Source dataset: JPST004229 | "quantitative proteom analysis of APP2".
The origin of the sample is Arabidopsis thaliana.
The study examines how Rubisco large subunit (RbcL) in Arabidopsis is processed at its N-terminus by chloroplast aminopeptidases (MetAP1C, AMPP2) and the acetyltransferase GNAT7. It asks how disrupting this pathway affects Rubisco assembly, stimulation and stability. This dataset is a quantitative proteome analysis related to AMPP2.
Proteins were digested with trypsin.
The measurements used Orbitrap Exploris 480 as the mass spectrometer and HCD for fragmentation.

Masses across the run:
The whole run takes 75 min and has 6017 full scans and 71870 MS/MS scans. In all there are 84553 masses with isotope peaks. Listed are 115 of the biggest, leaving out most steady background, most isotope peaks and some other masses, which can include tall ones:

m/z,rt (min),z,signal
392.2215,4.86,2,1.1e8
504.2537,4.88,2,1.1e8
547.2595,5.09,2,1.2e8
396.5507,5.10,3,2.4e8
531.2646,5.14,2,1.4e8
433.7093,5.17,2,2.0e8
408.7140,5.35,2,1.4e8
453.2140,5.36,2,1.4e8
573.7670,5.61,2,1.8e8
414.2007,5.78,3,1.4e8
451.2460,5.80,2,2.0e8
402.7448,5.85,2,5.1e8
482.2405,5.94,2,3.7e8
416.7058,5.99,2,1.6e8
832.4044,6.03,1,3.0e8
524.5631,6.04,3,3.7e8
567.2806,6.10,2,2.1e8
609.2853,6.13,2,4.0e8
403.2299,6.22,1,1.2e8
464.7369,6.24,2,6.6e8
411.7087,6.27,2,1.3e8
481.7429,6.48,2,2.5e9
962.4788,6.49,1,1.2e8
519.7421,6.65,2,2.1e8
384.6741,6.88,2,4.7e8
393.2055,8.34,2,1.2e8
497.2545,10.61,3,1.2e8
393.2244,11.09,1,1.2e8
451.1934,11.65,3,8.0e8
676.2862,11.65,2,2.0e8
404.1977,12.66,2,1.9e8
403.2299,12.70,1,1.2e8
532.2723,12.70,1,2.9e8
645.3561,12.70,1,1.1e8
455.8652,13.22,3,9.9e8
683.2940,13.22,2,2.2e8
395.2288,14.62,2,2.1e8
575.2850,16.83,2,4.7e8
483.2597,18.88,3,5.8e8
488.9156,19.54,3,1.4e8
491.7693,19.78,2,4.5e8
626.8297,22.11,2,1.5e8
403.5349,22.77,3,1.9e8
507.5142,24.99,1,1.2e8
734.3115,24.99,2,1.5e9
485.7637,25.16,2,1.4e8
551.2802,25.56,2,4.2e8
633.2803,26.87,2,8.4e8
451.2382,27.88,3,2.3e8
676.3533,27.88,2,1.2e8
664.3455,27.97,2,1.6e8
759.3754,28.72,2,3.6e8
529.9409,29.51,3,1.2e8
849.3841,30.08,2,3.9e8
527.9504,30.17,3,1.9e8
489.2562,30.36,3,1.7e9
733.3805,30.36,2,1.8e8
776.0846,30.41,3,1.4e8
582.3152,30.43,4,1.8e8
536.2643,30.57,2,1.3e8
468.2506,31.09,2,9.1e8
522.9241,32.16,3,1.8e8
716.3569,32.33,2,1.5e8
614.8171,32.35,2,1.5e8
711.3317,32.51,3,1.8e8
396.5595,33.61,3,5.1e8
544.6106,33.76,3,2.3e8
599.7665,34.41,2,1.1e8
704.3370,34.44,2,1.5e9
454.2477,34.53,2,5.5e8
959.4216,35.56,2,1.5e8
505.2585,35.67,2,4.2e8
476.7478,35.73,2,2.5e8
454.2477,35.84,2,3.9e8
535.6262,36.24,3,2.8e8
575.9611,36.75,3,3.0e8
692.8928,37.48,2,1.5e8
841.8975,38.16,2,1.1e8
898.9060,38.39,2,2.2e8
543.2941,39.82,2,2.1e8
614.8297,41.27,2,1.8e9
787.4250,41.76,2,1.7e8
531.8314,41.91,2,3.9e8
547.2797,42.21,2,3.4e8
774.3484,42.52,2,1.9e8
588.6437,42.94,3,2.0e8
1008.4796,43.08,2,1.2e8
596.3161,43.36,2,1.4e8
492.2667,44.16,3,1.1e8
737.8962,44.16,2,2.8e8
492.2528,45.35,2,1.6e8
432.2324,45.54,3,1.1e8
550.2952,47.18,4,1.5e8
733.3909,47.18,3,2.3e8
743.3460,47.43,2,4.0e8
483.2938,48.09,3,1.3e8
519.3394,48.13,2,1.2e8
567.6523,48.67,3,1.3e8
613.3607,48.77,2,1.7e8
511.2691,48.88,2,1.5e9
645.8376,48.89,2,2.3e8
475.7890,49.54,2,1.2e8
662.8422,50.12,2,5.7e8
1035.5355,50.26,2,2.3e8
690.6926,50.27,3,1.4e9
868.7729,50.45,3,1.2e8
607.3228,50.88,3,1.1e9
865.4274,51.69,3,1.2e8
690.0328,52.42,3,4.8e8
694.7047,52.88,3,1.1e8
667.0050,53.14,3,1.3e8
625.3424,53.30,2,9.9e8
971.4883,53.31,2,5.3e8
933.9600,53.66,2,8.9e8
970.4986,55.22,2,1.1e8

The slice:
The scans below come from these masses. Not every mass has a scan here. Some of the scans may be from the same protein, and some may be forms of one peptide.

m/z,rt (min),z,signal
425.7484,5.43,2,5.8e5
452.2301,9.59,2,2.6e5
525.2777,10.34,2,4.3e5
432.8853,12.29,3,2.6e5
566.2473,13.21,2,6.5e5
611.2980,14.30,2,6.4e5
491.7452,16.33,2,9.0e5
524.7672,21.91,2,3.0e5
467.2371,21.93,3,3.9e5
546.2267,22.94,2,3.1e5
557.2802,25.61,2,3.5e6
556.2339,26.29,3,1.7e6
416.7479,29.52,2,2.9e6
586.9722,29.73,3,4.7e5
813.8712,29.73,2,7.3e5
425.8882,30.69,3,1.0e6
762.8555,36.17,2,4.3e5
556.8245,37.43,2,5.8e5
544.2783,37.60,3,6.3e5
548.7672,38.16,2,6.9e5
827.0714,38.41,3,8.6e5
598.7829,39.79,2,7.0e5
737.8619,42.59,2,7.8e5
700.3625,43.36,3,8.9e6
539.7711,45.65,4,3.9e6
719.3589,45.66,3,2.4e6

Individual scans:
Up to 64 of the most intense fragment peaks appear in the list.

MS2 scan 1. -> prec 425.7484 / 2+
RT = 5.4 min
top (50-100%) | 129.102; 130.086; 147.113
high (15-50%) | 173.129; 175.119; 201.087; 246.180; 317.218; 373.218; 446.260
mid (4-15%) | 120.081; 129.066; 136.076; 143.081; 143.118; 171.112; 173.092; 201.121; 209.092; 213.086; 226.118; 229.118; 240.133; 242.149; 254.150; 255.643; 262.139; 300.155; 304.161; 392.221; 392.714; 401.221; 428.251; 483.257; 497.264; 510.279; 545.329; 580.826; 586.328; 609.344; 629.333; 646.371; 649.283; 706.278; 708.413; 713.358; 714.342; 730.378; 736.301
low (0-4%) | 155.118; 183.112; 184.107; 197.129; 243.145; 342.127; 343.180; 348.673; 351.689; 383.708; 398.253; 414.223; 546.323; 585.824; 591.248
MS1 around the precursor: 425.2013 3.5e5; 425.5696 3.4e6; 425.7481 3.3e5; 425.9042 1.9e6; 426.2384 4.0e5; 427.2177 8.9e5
Match: AAVVHPTR
Confidence in the match: 0.90
Source protein: Acetate/butyrate--CoA ligase AAE7, peroxisomal (AAE7, Q8VZF1)
Matched peaks: 143.081 -> b2; 175.119 -> y1; 242.149 -> b3; 255.643 -> y4^2; 373.218 -> y3; 510.279 -> y4; 609.344 -> y5; 708.413 -> y6
Probably mixed in: NKKEETVEAVK [z=3] - 147.113 -> y1; 243.145 -> b2; 246.180 -> y2; 317.218 -> y3; 446.260 -> y4; 545.329 -> y5; 646.371 -> y6

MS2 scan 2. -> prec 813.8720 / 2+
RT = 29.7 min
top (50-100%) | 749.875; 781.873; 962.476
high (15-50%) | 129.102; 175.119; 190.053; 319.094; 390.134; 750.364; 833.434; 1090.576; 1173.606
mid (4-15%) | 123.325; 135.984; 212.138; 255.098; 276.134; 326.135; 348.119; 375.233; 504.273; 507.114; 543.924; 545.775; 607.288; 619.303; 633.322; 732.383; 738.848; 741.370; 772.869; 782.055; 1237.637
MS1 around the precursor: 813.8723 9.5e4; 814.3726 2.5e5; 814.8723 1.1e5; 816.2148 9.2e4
Match: [Acetyl]-M[Oxidation]EAM[Oxidation]KETVEESLR
Confidence in the match: 0.99
Source protein: Aldehyde dehydrogenase family 3 member F1 (ALDH3F1, Q70E96)
Matched peaks: 175.119 -> y1; 190.053 -> b1; 255.098 -> b2-CH4SO; 276.134 -> internal M[Oxidation]K; 319.094 -> b2; 326.135 -> b3-CH4SO; 348.119 -> internal EAM[Oxidation]; 375.233 -> y3; 390.134 -> b3; 504.273 -> y4; 619.303 -> y10^2; 633.322 -> y5; 732.383 -> y6; 781.873 -> p-CH4SO^2; 833.434 -> y7; 962.476 -> y8; 1090.576 -> y9; 1173.606 -> y10-CH4SO

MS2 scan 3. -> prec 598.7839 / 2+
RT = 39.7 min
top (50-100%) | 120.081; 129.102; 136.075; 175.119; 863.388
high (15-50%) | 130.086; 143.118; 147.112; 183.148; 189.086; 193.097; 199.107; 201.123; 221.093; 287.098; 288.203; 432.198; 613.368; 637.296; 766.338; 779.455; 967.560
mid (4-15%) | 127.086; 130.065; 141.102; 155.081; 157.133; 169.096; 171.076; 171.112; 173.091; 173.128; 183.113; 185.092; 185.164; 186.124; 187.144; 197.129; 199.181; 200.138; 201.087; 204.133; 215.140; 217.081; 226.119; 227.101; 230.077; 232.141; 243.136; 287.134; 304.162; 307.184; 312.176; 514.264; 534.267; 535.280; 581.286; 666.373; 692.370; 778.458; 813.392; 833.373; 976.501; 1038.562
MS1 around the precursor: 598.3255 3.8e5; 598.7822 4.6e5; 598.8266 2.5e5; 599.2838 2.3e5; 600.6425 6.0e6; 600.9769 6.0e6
Match: GYLPEGFEER
Confidence in the match: 0.99
Source protein: UDP-glycosyltransferase 92A1 (UGT92A1, Q9LXV0)
Matched peaks: 120.081 -> Imm-F; 136.075 -> Imm-Y; 175.119 -> y1; 193.097 -> a2; 199.107 -> internal PE-CO; 221.093 -> b2; 227.101 -> internal PE; 287.134 -> y2-NH3; 304.162 -> y2; 432.198 -> y7^2; 637.296 -> y5; 766.338 -> y6; 863.388 -> y7

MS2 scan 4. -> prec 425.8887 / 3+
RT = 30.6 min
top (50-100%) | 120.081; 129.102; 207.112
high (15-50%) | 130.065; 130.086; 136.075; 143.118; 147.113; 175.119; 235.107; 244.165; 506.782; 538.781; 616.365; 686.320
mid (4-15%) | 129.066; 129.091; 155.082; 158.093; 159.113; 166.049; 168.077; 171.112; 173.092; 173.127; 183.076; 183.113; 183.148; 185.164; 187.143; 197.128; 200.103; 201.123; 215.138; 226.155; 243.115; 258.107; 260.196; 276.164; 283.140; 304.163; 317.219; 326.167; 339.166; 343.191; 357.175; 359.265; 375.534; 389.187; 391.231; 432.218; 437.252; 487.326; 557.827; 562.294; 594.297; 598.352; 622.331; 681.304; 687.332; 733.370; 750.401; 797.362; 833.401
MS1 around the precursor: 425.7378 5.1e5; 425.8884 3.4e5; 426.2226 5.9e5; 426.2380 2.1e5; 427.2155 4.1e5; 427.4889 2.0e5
Match: AQGRPM[Oxidation]IDFPK
Confidence in the match: 0.98
Source protein: NAD-dependent malic enzyme 1, mitochondrial (NAD-ME1, Q9SIU0)
Matched peaks: 120.081 -> Imm-F; 129.102 -> y1-H2O; 130.086 -> y1-NH3; 147.113 -> y1; 183.076 -> b2-NH3; 200.103 -> b2; 207.112 -> b4^2; 226.155 -> y2-H2O; 244.165 -> y2; 391.231 -> y3; 432.218 -> y7^2; 506.782 -> y9-CH4SO^2; 538.781 -> y9^2; 594.297 -> y10-NH3^2

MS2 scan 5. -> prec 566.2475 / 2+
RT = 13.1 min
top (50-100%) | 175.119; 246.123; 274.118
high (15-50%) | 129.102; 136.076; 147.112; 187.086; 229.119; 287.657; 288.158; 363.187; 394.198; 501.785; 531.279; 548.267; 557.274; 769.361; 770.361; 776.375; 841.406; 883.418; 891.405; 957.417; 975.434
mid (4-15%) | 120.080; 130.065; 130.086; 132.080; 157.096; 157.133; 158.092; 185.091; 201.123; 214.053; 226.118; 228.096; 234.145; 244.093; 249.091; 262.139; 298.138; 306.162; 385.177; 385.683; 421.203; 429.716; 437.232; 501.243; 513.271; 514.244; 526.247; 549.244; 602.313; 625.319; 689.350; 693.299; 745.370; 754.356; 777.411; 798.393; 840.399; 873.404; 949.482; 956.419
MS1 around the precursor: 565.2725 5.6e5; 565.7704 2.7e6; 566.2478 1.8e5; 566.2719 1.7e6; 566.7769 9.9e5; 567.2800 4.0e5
Match: TM[Oxidation]EEVYTDK
Confidence in the match: 0.90
Source protein: hypothetical protein (AT9943_LOCUS5795, A0A7G2E8A5)
Matched peaks: 129.102 -> y1-H2O; 130.086 -> y1-NH3; 136.076 -> Imm-Y; 147.112 -> y1; 185.091 -> b2-CH4SO; 249.091 -> b2; 262.139 -> y2; 363.187 -> y3; 526.247 -> y4; 625.319 -> y5; 754.356 -> y6
Probably mixed in: GAIDSSAPAESK [z=2] - 234.145 -> y2; 531.279 -> y5; 602.313 -> y6; 689.350 -> y7; 770.361 -> b9; 776.375 -> y8; 891.405 -> y9

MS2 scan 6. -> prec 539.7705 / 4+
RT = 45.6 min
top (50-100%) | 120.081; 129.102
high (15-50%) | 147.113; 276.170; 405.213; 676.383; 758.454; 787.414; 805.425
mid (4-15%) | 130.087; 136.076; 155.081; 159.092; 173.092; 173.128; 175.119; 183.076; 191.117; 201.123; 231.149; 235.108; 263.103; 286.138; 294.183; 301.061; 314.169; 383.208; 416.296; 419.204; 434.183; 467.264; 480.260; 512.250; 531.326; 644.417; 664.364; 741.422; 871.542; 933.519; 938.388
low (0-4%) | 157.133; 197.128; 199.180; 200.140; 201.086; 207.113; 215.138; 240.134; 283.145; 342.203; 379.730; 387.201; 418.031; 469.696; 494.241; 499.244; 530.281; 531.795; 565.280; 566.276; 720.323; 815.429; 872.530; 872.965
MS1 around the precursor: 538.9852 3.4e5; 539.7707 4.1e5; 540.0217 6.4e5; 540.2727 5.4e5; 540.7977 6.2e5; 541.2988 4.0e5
Match: EAFDFRPGM[Oxidation]M[Oxidation]AINLDLKR
Confidence in the match: 0.90
Source protein: S-adenosylmethionine synthase 3 (METK3, Q9SJL8)
Matched peaks: 120.081 -> Imm-F; 173.092 -> a2; 175.119 -> y1; 183.076 -> b2-H2O; 200.140 -> y3-NH3^2; 201.086 -> b2; 342.203 -> internal LDL; 379.730 -> y6^2; 416.296 -> y3; 419.204 -> internal DFR; 531.326 -> y4; 566.276 -> internal FDFR; 644.417 -> y5; 741.422 -> y6-NH3; 758.454 -> y6; 871.542 -> y7

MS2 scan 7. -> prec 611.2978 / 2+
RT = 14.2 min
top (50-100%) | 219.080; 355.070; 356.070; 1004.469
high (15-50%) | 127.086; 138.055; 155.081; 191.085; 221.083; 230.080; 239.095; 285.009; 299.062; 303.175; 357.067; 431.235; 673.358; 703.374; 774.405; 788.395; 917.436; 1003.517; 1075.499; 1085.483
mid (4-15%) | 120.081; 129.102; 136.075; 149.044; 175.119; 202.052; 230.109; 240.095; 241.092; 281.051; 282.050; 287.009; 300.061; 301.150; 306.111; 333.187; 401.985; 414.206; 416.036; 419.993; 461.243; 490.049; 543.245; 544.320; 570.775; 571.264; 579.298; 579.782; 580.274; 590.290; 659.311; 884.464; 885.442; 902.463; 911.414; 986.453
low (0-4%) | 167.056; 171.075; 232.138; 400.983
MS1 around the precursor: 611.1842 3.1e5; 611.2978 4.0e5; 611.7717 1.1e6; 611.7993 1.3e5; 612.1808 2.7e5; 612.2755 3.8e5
Match: AM[Oxidation]TQALEQTGR
Confidence in the match: 0.99
Source protein: Copper chaperone for superoxide dismutase, chloroplastic/cytosolic (CCS, Q9LD47)
Matched peaks: 155.081 -> b2-CH4SO; 175.119 -> y1; 191.085 -> a2; 219.080 -> b2; 232.138 -> y2; 301.150 -> internal TQA; 333.187 -> y3; 461.243 -> y4; 579.298 -> p-CH4SO^2; 590.290 -> y5; 703.374 -> y6; 774.405 -> y7; 884.464 -> y8-H2O; 885.442 -> y8-NH3; 902.463 -> y8; 1003.517 -> y9
Probably mixed in: M[Oxidation]ASEDEIQGAR [z=2] - 303.175 -> y3; 306.111 -> b3; 431.235 -> y4; 544.320 -> y5; 673.358 -> y6; 917.436 -> y8; 1004.469 -> y9; 1075.499 -> y10

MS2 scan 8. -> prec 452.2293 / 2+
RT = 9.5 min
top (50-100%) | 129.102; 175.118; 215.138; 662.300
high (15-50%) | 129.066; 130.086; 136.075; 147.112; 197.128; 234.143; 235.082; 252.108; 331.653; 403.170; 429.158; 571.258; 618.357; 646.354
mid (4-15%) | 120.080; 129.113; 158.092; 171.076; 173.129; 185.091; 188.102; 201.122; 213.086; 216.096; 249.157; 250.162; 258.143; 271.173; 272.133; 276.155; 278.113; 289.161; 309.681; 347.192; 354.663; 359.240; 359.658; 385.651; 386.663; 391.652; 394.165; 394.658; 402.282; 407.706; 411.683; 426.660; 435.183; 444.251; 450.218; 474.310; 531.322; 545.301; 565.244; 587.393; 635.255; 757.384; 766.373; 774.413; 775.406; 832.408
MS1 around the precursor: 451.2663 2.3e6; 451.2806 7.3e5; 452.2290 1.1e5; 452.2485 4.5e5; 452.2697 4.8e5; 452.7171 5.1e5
Match: AGETGEALR
Confidence in the match: 0.99
Source protein: hypothetical protein (AXX17_At3g08170, A0A384L8P4)
Matched peaks: 129.066 -> b2; 129.113 -> Imm-R; 158.092 -> y1-NH3; 175.118 -> y1; 271.173 -> y2-NH3; 359.240 -> y3; 407.706 -> y8-H2O^2; 545.301 -> y5; 646.354 -> y6; 757.384 -> y7-H2O; 775.406 -> y7; 832.408 -> y8

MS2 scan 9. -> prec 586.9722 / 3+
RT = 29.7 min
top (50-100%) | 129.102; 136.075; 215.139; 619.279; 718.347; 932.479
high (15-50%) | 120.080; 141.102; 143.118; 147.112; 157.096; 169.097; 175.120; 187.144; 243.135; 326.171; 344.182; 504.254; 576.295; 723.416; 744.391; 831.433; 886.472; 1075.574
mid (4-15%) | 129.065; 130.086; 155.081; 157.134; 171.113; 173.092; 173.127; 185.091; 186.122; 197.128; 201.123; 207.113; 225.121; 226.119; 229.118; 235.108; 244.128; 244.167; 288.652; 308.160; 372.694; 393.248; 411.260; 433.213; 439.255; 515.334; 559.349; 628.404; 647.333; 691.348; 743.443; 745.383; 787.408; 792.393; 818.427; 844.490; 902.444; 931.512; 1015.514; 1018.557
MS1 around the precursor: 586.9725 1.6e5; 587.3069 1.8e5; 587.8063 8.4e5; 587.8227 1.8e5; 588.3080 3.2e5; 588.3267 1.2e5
Match: LDGRPLAYEPAPASSSK
Confidence in the match: 0.90
Source protein: hypothetical protein (At2g21270, A0A5S9WZU6)
Matched peaks: 129.102 -> y1-H2O; 130.086 -> y1-NH3; 136.075 -> Imm-Y; 147.112 -> y1; 201.123 -> a2; 229.118 -> b2; 288.652 -> y6^2; 372.694 -> y8^2; 576.295 -> y6; 647.333 -> y7; 723.416 -> b7; 744.391 -> y8; 886.472 -> b8; 1015.514 -> b9
Probably mixed in: VGSSTDLIVQR [z=2] - 157.096 -> b2; 175.120 -> y1; 244.128 -> b3; 743.443 -> y6; 844.490 -> y7; 931.512 -> y8; 1075.574 -> y10

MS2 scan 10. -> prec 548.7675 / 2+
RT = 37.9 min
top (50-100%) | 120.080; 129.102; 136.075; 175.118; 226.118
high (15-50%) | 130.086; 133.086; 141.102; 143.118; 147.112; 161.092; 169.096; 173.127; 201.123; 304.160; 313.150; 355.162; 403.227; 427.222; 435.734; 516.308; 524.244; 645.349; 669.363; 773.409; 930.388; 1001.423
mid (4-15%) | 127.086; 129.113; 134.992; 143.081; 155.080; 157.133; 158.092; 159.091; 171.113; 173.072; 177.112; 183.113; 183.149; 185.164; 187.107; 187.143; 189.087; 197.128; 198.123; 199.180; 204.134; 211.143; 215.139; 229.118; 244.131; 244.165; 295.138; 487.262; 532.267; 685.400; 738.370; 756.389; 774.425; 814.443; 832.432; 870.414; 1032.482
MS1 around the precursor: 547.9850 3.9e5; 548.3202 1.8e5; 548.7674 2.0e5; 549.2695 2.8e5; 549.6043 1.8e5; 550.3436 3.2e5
Match: [Gln->pyro-Glu]-QDPQELVER
Confidence in the match: 0.99
Source protein: Glutathione S-transferase L2, chloroplastic (GSTL2, Q9M2W2)
Matched peaks: 129.113 -> Imm-R; 158.092 -> y1-NH3; 175.118 -> y1; 304.160 -> y2; 403.227 -> y3; 427.222 -> y7-NH3^2; 435.734 -> y7^2; 516.308 -> y4; 645.349 -> y5; 756.389 -> y6-NH3; 773.409 -> y6

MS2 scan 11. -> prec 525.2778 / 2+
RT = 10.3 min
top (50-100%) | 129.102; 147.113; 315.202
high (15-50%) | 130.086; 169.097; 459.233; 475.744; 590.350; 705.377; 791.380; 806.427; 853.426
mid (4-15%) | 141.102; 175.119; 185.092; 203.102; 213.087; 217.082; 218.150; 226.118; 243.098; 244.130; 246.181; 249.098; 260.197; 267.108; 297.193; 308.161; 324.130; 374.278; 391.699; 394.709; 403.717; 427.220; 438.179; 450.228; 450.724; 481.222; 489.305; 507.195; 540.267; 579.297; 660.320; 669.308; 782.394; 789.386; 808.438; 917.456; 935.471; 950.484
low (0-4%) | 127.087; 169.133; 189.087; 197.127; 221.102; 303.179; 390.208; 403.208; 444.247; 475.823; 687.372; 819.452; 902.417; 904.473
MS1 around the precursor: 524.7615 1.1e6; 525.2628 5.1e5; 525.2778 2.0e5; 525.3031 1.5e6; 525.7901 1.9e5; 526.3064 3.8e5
Match: VPALEHNNR
Confidence in the match: 0.99
Source protein: Glutathione S-transferase L2, chloroplastic (GSTL2, Q9M2W2)
Matched peaks: 169.133 -> a2; 175.119 -> y1; 197.127 -> b2; 391.699 -> y6^2; 403.208 -> y3; 427.220 -> y7^2; 475.744 -> y8^2; 540.267 -> y4; 669.308 -> y5; 782.394 -> y6; 853.426 -> y7; 950.484 -> y8

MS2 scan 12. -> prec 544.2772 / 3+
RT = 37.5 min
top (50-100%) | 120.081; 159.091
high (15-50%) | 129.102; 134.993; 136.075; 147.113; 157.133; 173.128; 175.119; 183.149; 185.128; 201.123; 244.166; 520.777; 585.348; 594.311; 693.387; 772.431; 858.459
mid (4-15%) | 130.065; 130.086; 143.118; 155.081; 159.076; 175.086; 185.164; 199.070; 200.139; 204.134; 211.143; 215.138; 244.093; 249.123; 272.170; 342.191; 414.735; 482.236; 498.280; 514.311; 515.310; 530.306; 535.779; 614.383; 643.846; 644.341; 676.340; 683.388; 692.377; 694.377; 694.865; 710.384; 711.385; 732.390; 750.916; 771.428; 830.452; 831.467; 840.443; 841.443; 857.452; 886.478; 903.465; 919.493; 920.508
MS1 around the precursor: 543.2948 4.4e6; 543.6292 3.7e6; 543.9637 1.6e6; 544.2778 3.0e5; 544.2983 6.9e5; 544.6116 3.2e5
Match: GGETVFPDAEIPSRR
Confidence in the match: 0.99
Source protein: Probable prolyl 4-hydroxylase 4 (P4H4, Q8LAN3)
Matched peaks: 120.081 -> Imm-F; 175.119 -> y1; 244.093 -> b3; 414.735 -> y7^2; 498.280 -> y4-NH3; 515.310 -> y4; 520.777 -> y9^2; 594.311 -> y10^2; 643.846 -> y11^2; 694.377 -> y12^2
Probably mixed in: EDVRPIFWANRPK [z=3] - 147.113 -> y1; 244.166 -> y2; 514.311 -> y4; 585.348 -> y5; 710.384 -> b6; 771.428 -> y6; 857.452 -> b7

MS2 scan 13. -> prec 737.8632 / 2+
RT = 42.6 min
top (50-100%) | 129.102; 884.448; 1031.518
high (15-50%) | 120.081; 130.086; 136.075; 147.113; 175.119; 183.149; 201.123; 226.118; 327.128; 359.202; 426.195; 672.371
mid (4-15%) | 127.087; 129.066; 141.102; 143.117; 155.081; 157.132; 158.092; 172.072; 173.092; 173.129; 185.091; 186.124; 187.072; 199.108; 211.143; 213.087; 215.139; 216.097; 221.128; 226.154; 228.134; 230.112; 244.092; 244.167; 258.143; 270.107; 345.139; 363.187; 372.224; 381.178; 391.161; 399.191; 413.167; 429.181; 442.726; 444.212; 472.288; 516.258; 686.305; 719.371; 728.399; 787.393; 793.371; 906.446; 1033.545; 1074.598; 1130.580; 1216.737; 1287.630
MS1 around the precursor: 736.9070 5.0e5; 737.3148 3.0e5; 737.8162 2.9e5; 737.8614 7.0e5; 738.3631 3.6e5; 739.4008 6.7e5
Compared with scan 12, this peptide measures about 156.10 Da lighter. Shared peaks include that scan's b3 and y1. Shifted by that mass, divided by the ion's charge: scan 12's y4 to 359.202 (y3 here), y9^2 to 442.726 (y8^2 here), y10^2 to 516.258 (y9^2 here).
Match: GGETVFPDAEIPSR
Confidence in the match: 0.99
Source protein: Probable prolyl 4-hydroxylase 4 (P4H4, Q8LAN3)
Matched peaks: 120.081 -> Imm-F; 158.092 -> y1-NH3; 173.129 -> internal TV-CO; 175.119 -> y1; 183.149 -> internal IP-CO; 185.091 -> internal PS; 187.072 -> internal GE; 201.123 -> internal TV; 211.143 -> internal IP; 213.087 -> internal PD; 216.097 -> a3; 244.092 -> b3; 327.128 -> b4-H2O; 345.139 -> b4; 359.202 -> y3; 413.167 -> internal PDAE; 426.195 -> b5-H2O; 442.726 -> y8^2; 444.212 -> b5; 472.288 -> y4; 516.258 -> y9^2; 672.371 -> y6; 787.393 -> y7; 884.448 -> y8; 1031.518 -> y9; 1130.580 -> y10

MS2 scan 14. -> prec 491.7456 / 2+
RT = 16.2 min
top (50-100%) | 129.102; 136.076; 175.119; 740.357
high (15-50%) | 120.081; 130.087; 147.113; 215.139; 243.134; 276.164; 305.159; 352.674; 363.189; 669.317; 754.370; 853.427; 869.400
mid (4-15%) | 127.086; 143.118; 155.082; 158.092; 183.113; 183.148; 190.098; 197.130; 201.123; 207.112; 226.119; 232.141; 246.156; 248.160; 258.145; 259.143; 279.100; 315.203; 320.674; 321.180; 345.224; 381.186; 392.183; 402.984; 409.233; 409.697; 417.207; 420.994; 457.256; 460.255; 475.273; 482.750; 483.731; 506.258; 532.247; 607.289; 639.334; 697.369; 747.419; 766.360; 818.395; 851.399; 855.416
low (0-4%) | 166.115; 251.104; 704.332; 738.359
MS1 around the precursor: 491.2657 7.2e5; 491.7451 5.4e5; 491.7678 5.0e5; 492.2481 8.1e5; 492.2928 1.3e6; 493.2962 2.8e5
Match: IEAYTETR
Confidence in the match: 0.99
Source protein: Glutathione S-transferase L2, chloroplastic (GSTL2, Q9M2W2)
Matched peaks: 136.076 -> Imm-Y; 158.092 -> y1-NH3; 175.119 -> y1; 215.139 -> a2; 243.134 -> b2; 259.143 -> y2-NH3; 276.164 -> y2; 506.258 -> y4; 669.317 -> y5; 740.357 -> y6; 869.400 -> y7

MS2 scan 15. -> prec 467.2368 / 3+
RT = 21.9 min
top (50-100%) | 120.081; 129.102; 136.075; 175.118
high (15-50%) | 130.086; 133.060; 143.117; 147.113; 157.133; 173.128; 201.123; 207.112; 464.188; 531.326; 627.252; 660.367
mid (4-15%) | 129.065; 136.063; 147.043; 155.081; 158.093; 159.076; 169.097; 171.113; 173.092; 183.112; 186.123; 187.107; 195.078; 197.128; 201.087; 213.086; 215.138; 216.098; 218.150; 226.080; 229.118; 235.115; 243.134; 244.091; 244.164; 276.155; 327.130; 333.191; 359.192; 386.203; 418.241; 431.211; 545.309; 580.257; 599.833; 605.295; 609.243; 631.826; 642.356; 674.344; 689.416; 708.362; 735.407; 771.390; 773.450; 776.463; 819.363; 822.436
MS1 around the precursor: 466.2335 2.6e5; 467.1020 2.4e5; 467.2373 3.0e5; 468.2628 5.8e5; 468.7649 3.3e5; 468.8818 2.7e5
Match: HPDNYIEIKDR
Confidence in the match: 0.99
Source protein: Acetate/butyrate--CoA ligase AAE7, peroxisomal (AAE7, Q8VZF1)
Matched peaks: 136.075 -> Imm-Y; 158.093 -> y1-NH3; 175.118 -> y1; 235.115 -> b2; 327.130 -> internal PDN; 418.241 -> y3; 464.188 -> b4; 531.326 -> y4; 609.243 -> b5-H2O; 627.252 -> b5; 631.826 -> y10^2; 642.356 -> y5-H2O; 660.367 -> y5; 773.450 -> y6

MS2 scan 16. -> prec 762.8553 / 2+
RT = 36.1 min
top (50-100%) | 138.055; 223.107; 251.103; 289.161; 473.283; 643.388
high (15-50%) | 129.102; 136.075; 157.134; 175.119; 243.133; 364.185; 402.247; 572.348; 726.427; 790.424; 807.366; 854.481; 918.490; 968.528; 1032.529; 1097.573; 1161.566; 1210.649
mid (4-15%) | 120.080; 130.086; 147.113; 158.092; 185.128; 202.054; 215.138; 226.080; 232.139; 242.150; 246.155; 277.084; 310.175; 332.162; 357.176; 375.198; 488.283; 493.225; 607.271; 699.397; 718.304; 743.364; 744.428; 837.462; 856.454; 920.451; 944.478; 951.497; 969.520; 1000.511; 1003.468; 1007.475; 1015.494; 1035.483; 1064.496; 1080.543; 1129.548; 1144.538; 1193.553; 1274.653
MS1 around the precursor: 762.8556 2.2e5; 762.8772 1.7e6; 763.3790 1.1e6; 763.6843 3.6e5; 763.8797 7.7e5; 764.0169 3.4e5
Match: AIM[Oxidation]EGSLGM[Oxidation]DLEAR
Confidence in the match: 0.90
Source protein: Aldehyde dehydrogenase family 3 member F1 (ALDH3F1, Q70E96)
Matched peaks: 157.134 -> a2; 158.092 -> y1-NH3; 175.119 -> y1; 185.128 -> b2; 246.155 -> y2; 332.162 -> b3; 375.198 -> y3; 488.283 -> y4; 743.364 -> y7-CH4SO; 807.366 -> y7; 856.454 -> y8-CH4SO; 920.451 -> y8; 1000.511 -> y10-CH4SO; 1007.475 -> y9; 1064.496 -> y10; 1129.548 -> y11-CH4SO; 1193.553 -> y11
Probably mixed in: SYLENQM[Oxidation]AVALGGR [z=2] - 232.139 -> y2; 251.103 -> b2; 289.161 -> y3; 364.185 -> b3; 402.247 -> y4; 473.283 -> y5; 572.348 -> y6; 607.271 -> b5; 643.388 -> y7; 790.424 -> y8; 1032.529 -> y10; 1161.566 -> y11; 1274.653 -> y12

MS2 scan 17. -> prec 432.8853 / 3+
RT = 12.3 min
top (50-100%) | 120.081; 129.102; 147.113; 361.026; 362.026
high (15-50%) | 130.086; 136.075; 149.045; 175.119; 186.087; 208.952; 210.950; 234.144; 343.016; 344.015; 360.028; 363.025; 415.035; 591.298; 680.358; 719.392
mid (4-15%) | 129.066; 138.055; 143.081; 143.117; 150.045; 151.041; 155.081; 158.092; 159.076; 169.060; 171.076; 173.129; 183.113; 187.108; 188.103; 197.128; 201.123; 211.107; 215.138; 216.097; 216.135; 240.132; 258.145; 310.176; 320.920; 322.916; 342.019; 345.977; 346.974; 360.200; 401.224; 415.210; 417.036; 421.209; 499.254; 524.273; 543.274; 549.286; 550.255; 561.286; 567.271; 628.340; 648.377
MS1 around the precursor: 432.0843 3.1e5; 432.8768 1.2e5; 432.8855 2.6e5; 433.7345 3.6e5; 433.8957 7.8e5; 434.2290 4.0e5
Match: no peptide assigned

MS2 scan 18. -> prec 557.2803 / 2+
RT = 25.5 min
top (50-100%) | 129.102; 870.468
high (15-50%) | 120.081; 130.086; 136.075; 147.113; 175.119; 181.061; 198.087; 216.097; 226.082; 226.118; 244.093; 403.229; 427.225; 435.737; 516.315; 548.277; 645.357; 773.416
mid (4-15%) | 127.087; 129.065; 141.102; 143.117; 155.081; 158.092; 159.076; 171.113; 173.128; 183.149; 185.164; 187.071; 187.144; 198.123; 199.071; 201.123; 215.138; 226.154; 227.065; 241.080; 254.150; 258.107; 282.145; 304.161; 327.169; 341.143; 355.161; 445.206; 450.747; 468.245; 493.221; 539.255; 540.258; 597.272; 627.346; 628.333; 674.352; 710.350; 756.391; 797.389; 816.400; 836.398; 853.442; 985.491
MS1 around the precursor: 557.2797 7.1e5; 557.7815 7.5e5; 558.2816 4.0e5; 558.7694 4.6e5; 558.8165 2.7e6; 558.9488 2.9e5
Compared with scan 10, the neutral mass is about 17.03 Da heavier. The peaks in common include that scan's y1, y2, y3, y4, y5, y6 and y7^2.
Match: QDPQELVER
Confidence in the match: 0.99
Source protein: Glutathione S-transferase L2, chloroplastic (GSTL2, Q9M2W2)
Matched peaks: 158.092 -> y1-NH3; 175.119 -> y1; 198.123 -> internal PQ-CO; 216.097 -> a2; 226.082 -> b2-H2O; 226.118 -> internal PQ; 227.065 -> b2-NH3; 244.093 -> b2; 258.107 -> internal QE; 304.161 -> y2; 341.143 -> b3; 355.161 -> internal PQE; 403.229 -> y3; 427.225 -> y7-NH3^2; 435.737 -> y7^2; 468.245 -> internal PQEL; 516.315 -> y4; 548.277 -> p-H2O^2; 627.346 -> y5-H2O; 628.333 -> y5-NH3; 645.357 -> y5; 756.391 -> y6-NH3; 773.416 -> y6; 853.442 -> y7-NH3; 870.468 -> y7; 985.491 -> y8

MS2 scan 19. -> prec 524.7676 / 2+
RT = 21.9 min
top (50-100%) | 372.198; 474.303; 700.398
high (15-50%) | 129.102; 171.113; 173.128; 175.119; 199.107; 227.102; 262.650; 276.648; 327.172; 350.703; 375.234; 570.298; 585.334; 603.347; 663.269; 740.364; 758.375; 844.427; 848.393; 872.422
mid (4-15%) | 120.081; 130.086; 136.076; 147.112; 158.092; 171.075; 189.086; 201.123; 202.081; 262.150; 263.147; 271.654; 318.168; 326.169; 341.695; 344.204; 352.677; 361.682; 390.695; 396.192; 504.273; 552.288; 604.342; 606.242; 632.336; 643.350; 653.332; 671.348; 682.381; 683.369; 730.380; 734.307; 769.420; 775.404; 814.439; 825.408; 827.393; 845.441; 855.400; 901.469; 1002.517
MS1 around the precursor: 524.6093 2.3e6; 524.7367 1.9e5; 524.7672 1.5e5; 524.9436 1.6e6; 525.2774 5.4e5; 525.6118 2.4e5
Match: SLSEQIESR
Confidence in the match: 0.90
Source protein: Nuclear-pore anchor (NUA, A4GSN8)
Matched peaks: 158.092 -> y1-NH3; 173.128 -> a2; 175.119 -> y1; 201.123 -> b2; 262.150 -> y2; 504.273 -> y4; 632.336 -> y5
Probably mixed in: RTNPTTSNPEVSIR [z=3] - 372.198 -> b3; 375.234 -> y3; 474.303 -> y4; 570.298 -> b5; 603.347 -> y5; 671.348 -> b6; 700.398 -> y6; 758.375 -> b7; 814.439 -> y7; 872.422 -> b8; 901.469 -> y8; 1002.517 -> y9

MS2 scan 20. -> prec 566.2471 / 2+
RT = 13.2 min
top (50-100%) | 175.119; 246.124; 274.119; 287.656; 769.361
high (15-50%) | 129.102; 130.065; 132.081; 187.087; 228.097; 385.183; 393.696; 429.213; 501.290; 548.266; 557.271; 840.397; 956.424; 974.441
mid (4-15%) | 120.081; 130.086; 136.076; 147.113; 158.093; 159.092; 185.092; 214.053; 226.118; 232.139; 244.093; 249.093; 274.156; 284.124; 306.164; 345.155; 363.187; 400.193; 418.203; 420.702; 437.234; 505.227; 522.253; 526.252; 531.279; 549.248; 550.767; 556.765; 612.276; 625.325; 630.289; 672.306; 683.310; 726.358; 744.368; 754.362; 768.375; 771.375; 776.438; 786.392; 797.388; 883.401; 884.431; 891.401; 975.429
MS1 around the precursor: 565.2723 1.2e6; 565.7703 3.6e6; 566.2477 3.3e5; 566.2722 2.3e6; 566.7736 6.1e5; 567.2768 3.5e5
Same precursor as scan 5 and at about the same time. Shared peaks include that scan's b2, y1, y3, y4, y5 and y6.
Match: TM[Oxidation]EEVYTDK
Confidence in the match: 0.90
Source protein: hypothetical protein (AT9943_LOCUS5795, A0A7G2E8A5)
Matched peaks: 129.102 -> y1-H2O; 130.086 -> y1-NH3; 136.076 -> Imm-Y; 147.113 -> y1; 185.092 -> b2-CH4SO; 249.093 -> b2; 363.187 -> y3; 526.252 -> y4; 625.325 -> y5; 754.362 -> y6; 883.401 -> y7

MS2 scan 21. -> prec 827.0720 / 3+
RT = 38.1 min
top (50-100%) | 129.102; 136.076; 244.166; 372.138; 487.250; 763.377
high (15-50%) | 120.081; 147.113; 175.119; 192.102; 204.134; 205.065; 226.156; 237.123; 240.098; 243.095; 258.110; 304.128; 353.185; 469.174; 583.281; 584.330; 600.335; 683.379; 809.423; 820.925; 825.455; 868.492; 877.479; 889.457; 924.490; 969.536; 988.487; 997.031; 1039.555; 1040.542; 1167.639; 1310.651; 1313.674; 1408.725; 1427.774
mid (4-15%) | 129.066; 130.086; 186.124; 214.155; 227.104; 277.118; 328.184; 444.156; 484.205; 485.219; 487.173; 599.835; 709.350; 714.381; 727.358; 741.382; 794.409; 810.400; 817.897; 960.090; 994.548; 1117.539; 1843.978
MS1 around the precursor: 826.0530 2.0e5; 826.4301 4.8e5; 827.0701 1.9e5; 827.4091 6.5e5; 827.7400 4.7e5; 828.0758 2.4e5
Match: YTGM[Oxidation]EQLDVIDTQTGKPVPADGK
Confidence in the match: 0.99
Source protein: Acetate/butyrate--CoA ligase AAE7, peroxisomal (AAE7, Q8VZF1)
Matched peaks: 129.102 -> y1-H2O; 130.086 -> y1-NH3; 136.076 -> Imm-Y; 147.113 -> y1; 186.124 -> y2-H2O; 204.134 -> y2; 237.123 -> a2; 304.128 -> b3-H2O; 328.184 -> internal LDV; 469.174 -> b4; 487.250 -> y5; 599.835 -> y12^2; 683.379 -> y7; 820.925 -> y16^2; 868.492 -> y9; 877.479 -> y17^2; 969.536 -> y10; 997.031 -> y19-H2O^2; 1313.674 -> y13; 1408.725 -> y14-H2O

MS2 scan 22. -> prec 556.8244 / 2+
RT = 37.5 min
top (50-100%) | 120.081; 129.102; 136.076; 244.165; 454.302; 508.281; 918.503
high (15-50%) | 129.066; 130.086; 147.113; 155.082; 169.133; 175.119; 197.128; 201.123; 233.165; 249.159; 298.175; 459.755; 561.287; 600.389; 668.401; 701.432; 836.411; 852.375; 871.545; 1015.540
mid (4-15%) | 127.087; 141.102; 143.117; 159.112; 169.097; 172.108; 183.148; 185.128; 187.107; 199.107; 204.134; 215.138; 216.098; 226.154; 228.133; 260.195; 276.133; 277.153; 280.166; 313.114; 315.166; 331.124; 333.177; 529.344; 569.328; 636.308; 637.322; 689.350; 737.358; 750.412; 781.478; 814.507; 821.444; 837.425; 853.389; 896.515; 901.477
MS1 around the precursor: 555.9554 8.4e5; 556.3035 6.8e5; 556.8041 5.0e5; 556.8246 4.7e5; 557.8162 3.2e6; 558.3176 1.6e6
Match: SGPGLTAAVIAR
Confidence in the match: 0.90
Source protein: Copper chaperone for superoxide dismutase, chloroplastic/cytosolic (CCS, Q9LD47)
Matched peaks: 175.119 -> y1; 529.344 -> y5; 600.389 -> y6; 637.322 -> b8-H2O; 701.432 -> y7; 814.507 -> y8; 871.545 -> y9
Probably mixed in: AGSDLVDPLPK [z=2] - 129.066 -> b2; 147.113 -> y1; 216.098 -> b3; 244.165 -> y2; 331.124 -> b4; 454.302 -> y4; 569.328 -> y5; 668.401 -> y6; 781.478 -> y7; 896.515 -> y8

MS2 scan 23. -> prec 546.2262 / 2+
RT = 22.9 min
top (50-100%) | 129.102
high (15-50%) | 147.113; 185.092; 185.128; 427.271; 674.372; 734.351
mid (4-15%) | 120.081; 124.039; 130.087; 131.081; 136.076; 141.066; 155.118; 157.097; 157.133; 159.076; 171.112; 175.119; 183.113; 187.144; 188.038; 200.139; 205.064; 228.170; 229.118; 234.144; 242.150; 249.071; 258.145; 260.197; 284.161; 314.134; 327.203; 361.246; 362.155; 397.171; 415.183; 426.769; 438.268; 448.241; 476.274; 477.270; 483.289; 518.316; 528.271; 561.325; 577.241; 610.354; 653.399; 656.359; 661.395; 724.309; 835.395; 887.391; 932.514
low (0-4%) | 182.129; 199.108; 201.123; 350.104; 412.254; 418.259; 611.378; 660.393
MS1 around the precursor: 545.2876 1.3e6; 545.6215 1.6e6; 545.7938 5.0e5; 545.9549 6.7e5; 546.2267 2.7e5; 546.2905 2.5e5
Match: GM[Oxidation]YFSAEDR
Confidence in the match: 0.85
Source protein: NAD-dependent malic enzyme 1, mitochondrial (NAD-ME1, Q9SIU0)
Matched peaks: 120.081 -> Imm-F; 136.076 -> Imm-Y; 141.066 -> b2-CH4SO; 175.119 -> y1; 205.064 -> b2; 887.391 -> y7

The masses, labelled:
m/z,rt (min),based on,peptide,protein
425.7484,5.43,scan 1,AAVVHPTR,AAE7
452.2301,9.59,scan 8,AGETGEALR,hypothetical protein (A0A384L8P4)
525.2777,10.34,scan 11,VPALEHNNR,GSTL2
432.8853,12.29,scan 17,not assigned,-
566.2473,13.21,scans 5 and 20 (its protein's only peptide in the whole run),TM[Oxidation]EEVYTDK,hypothetical protein (A0A7G2E8A5) (rests on one peptide)
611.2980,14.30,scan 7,AM[Oxidation]TQALEQTGR,CCS
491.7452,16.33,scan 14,IEAYTETR,GSTL2
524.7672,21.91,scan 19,SLSEQIESR,NUA
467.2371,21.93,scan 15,HPDNYIEIKDR,AAE7
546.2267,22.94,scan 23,GM[Oxidation]YFSAEDR,NAD-ME1
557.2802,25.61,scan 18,QDPQELVER,GSTL2
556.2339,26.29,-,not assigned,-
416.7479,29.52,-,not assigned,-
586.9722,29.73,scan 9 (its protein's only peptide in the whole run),LDGRPLAYEPAPASSSK,hypothetical protein (A0A5S9WZU6) (rests on one peptide)
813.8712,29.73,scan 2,[Acetyl]-M[Oxidation]EAM[Oxidation]KETVEESLR,ALDH3F1
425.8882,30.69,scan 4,AQGRPM[Oxidation]IDFPK,NAD-ME1
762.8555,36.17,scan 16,AIM[Oxidation]EGSLGM[Oxidation]DLEAR,ALDH3F1
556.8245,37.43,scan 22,SGPGLTAAVIAR,CCS
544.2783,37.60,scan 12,GGETVFPDAEIPSRR,P4H4
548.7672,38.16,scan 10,[Gln->pyro-Glu]-QDPQELVER,GSTL2
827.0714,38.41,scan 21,YTGM[Oxidation]EQLDVIDTQTGKPVPADGK,AAE7
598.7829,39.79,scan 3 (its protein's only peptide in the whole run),GYLPEGFEER,UGT92A1 (rests on one peptide)
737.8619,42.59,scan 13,GGETVFPDAEIPSR,P4H4
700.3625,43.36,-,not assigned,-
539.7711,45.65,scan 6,EAFDFRPGM[Oxidation]M[Oxidation]AINLDLKR,METK3
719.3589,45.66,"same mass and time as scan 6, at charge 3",EAFDFRPGM[Oxidation]M[Oxidation]AINLDLKR,METK3

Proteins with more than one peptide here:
- Scans 1, 15 and 21: 3 peptides of Acetate/butyrate--CoA ligase AAE7, peroxisomal (AAE7, Q8VZF1). These scans cover residues 31-38, 380-402 and 443-453 of its 569 residues.
- Scans 2 and 16: 2 peptides of Aldehyde dehydrogenase family 3 member F1 (ALDH3F1, Q70E96). These scans cover residues 1-13 and 439-452 of its 484 residues.
- Scans 4 and 23: 2 peptides of NAD-dependent malic enzyme 1, mitochondrial (NAD-ME1, Q9SIU0). These scans cover residues 163-171 and 327-337 of its 623 residues.
- Scans 7 and 22: 2 peptides of Copper chaperone for superoxide dismutase, chloroplastic/cytosolic (CCS, Q9LD47). These scans cover residues 136-146 and 277-288 of its 320 residues.
- Scans 10, 11, 14 and 18: 3 peptides of Glutathione S-transferase L2, chloroplastic (GSTL2, Q9M2W2). These scans cover residues 132-140 and 265-281 of its 292 residues.
- Scans 12 and 13: 2 peptides of Probable prolyl 4-hydroxylase 4 (P4H4, Q8LAN3). These scans cover residues 168-182 of its 298 residues.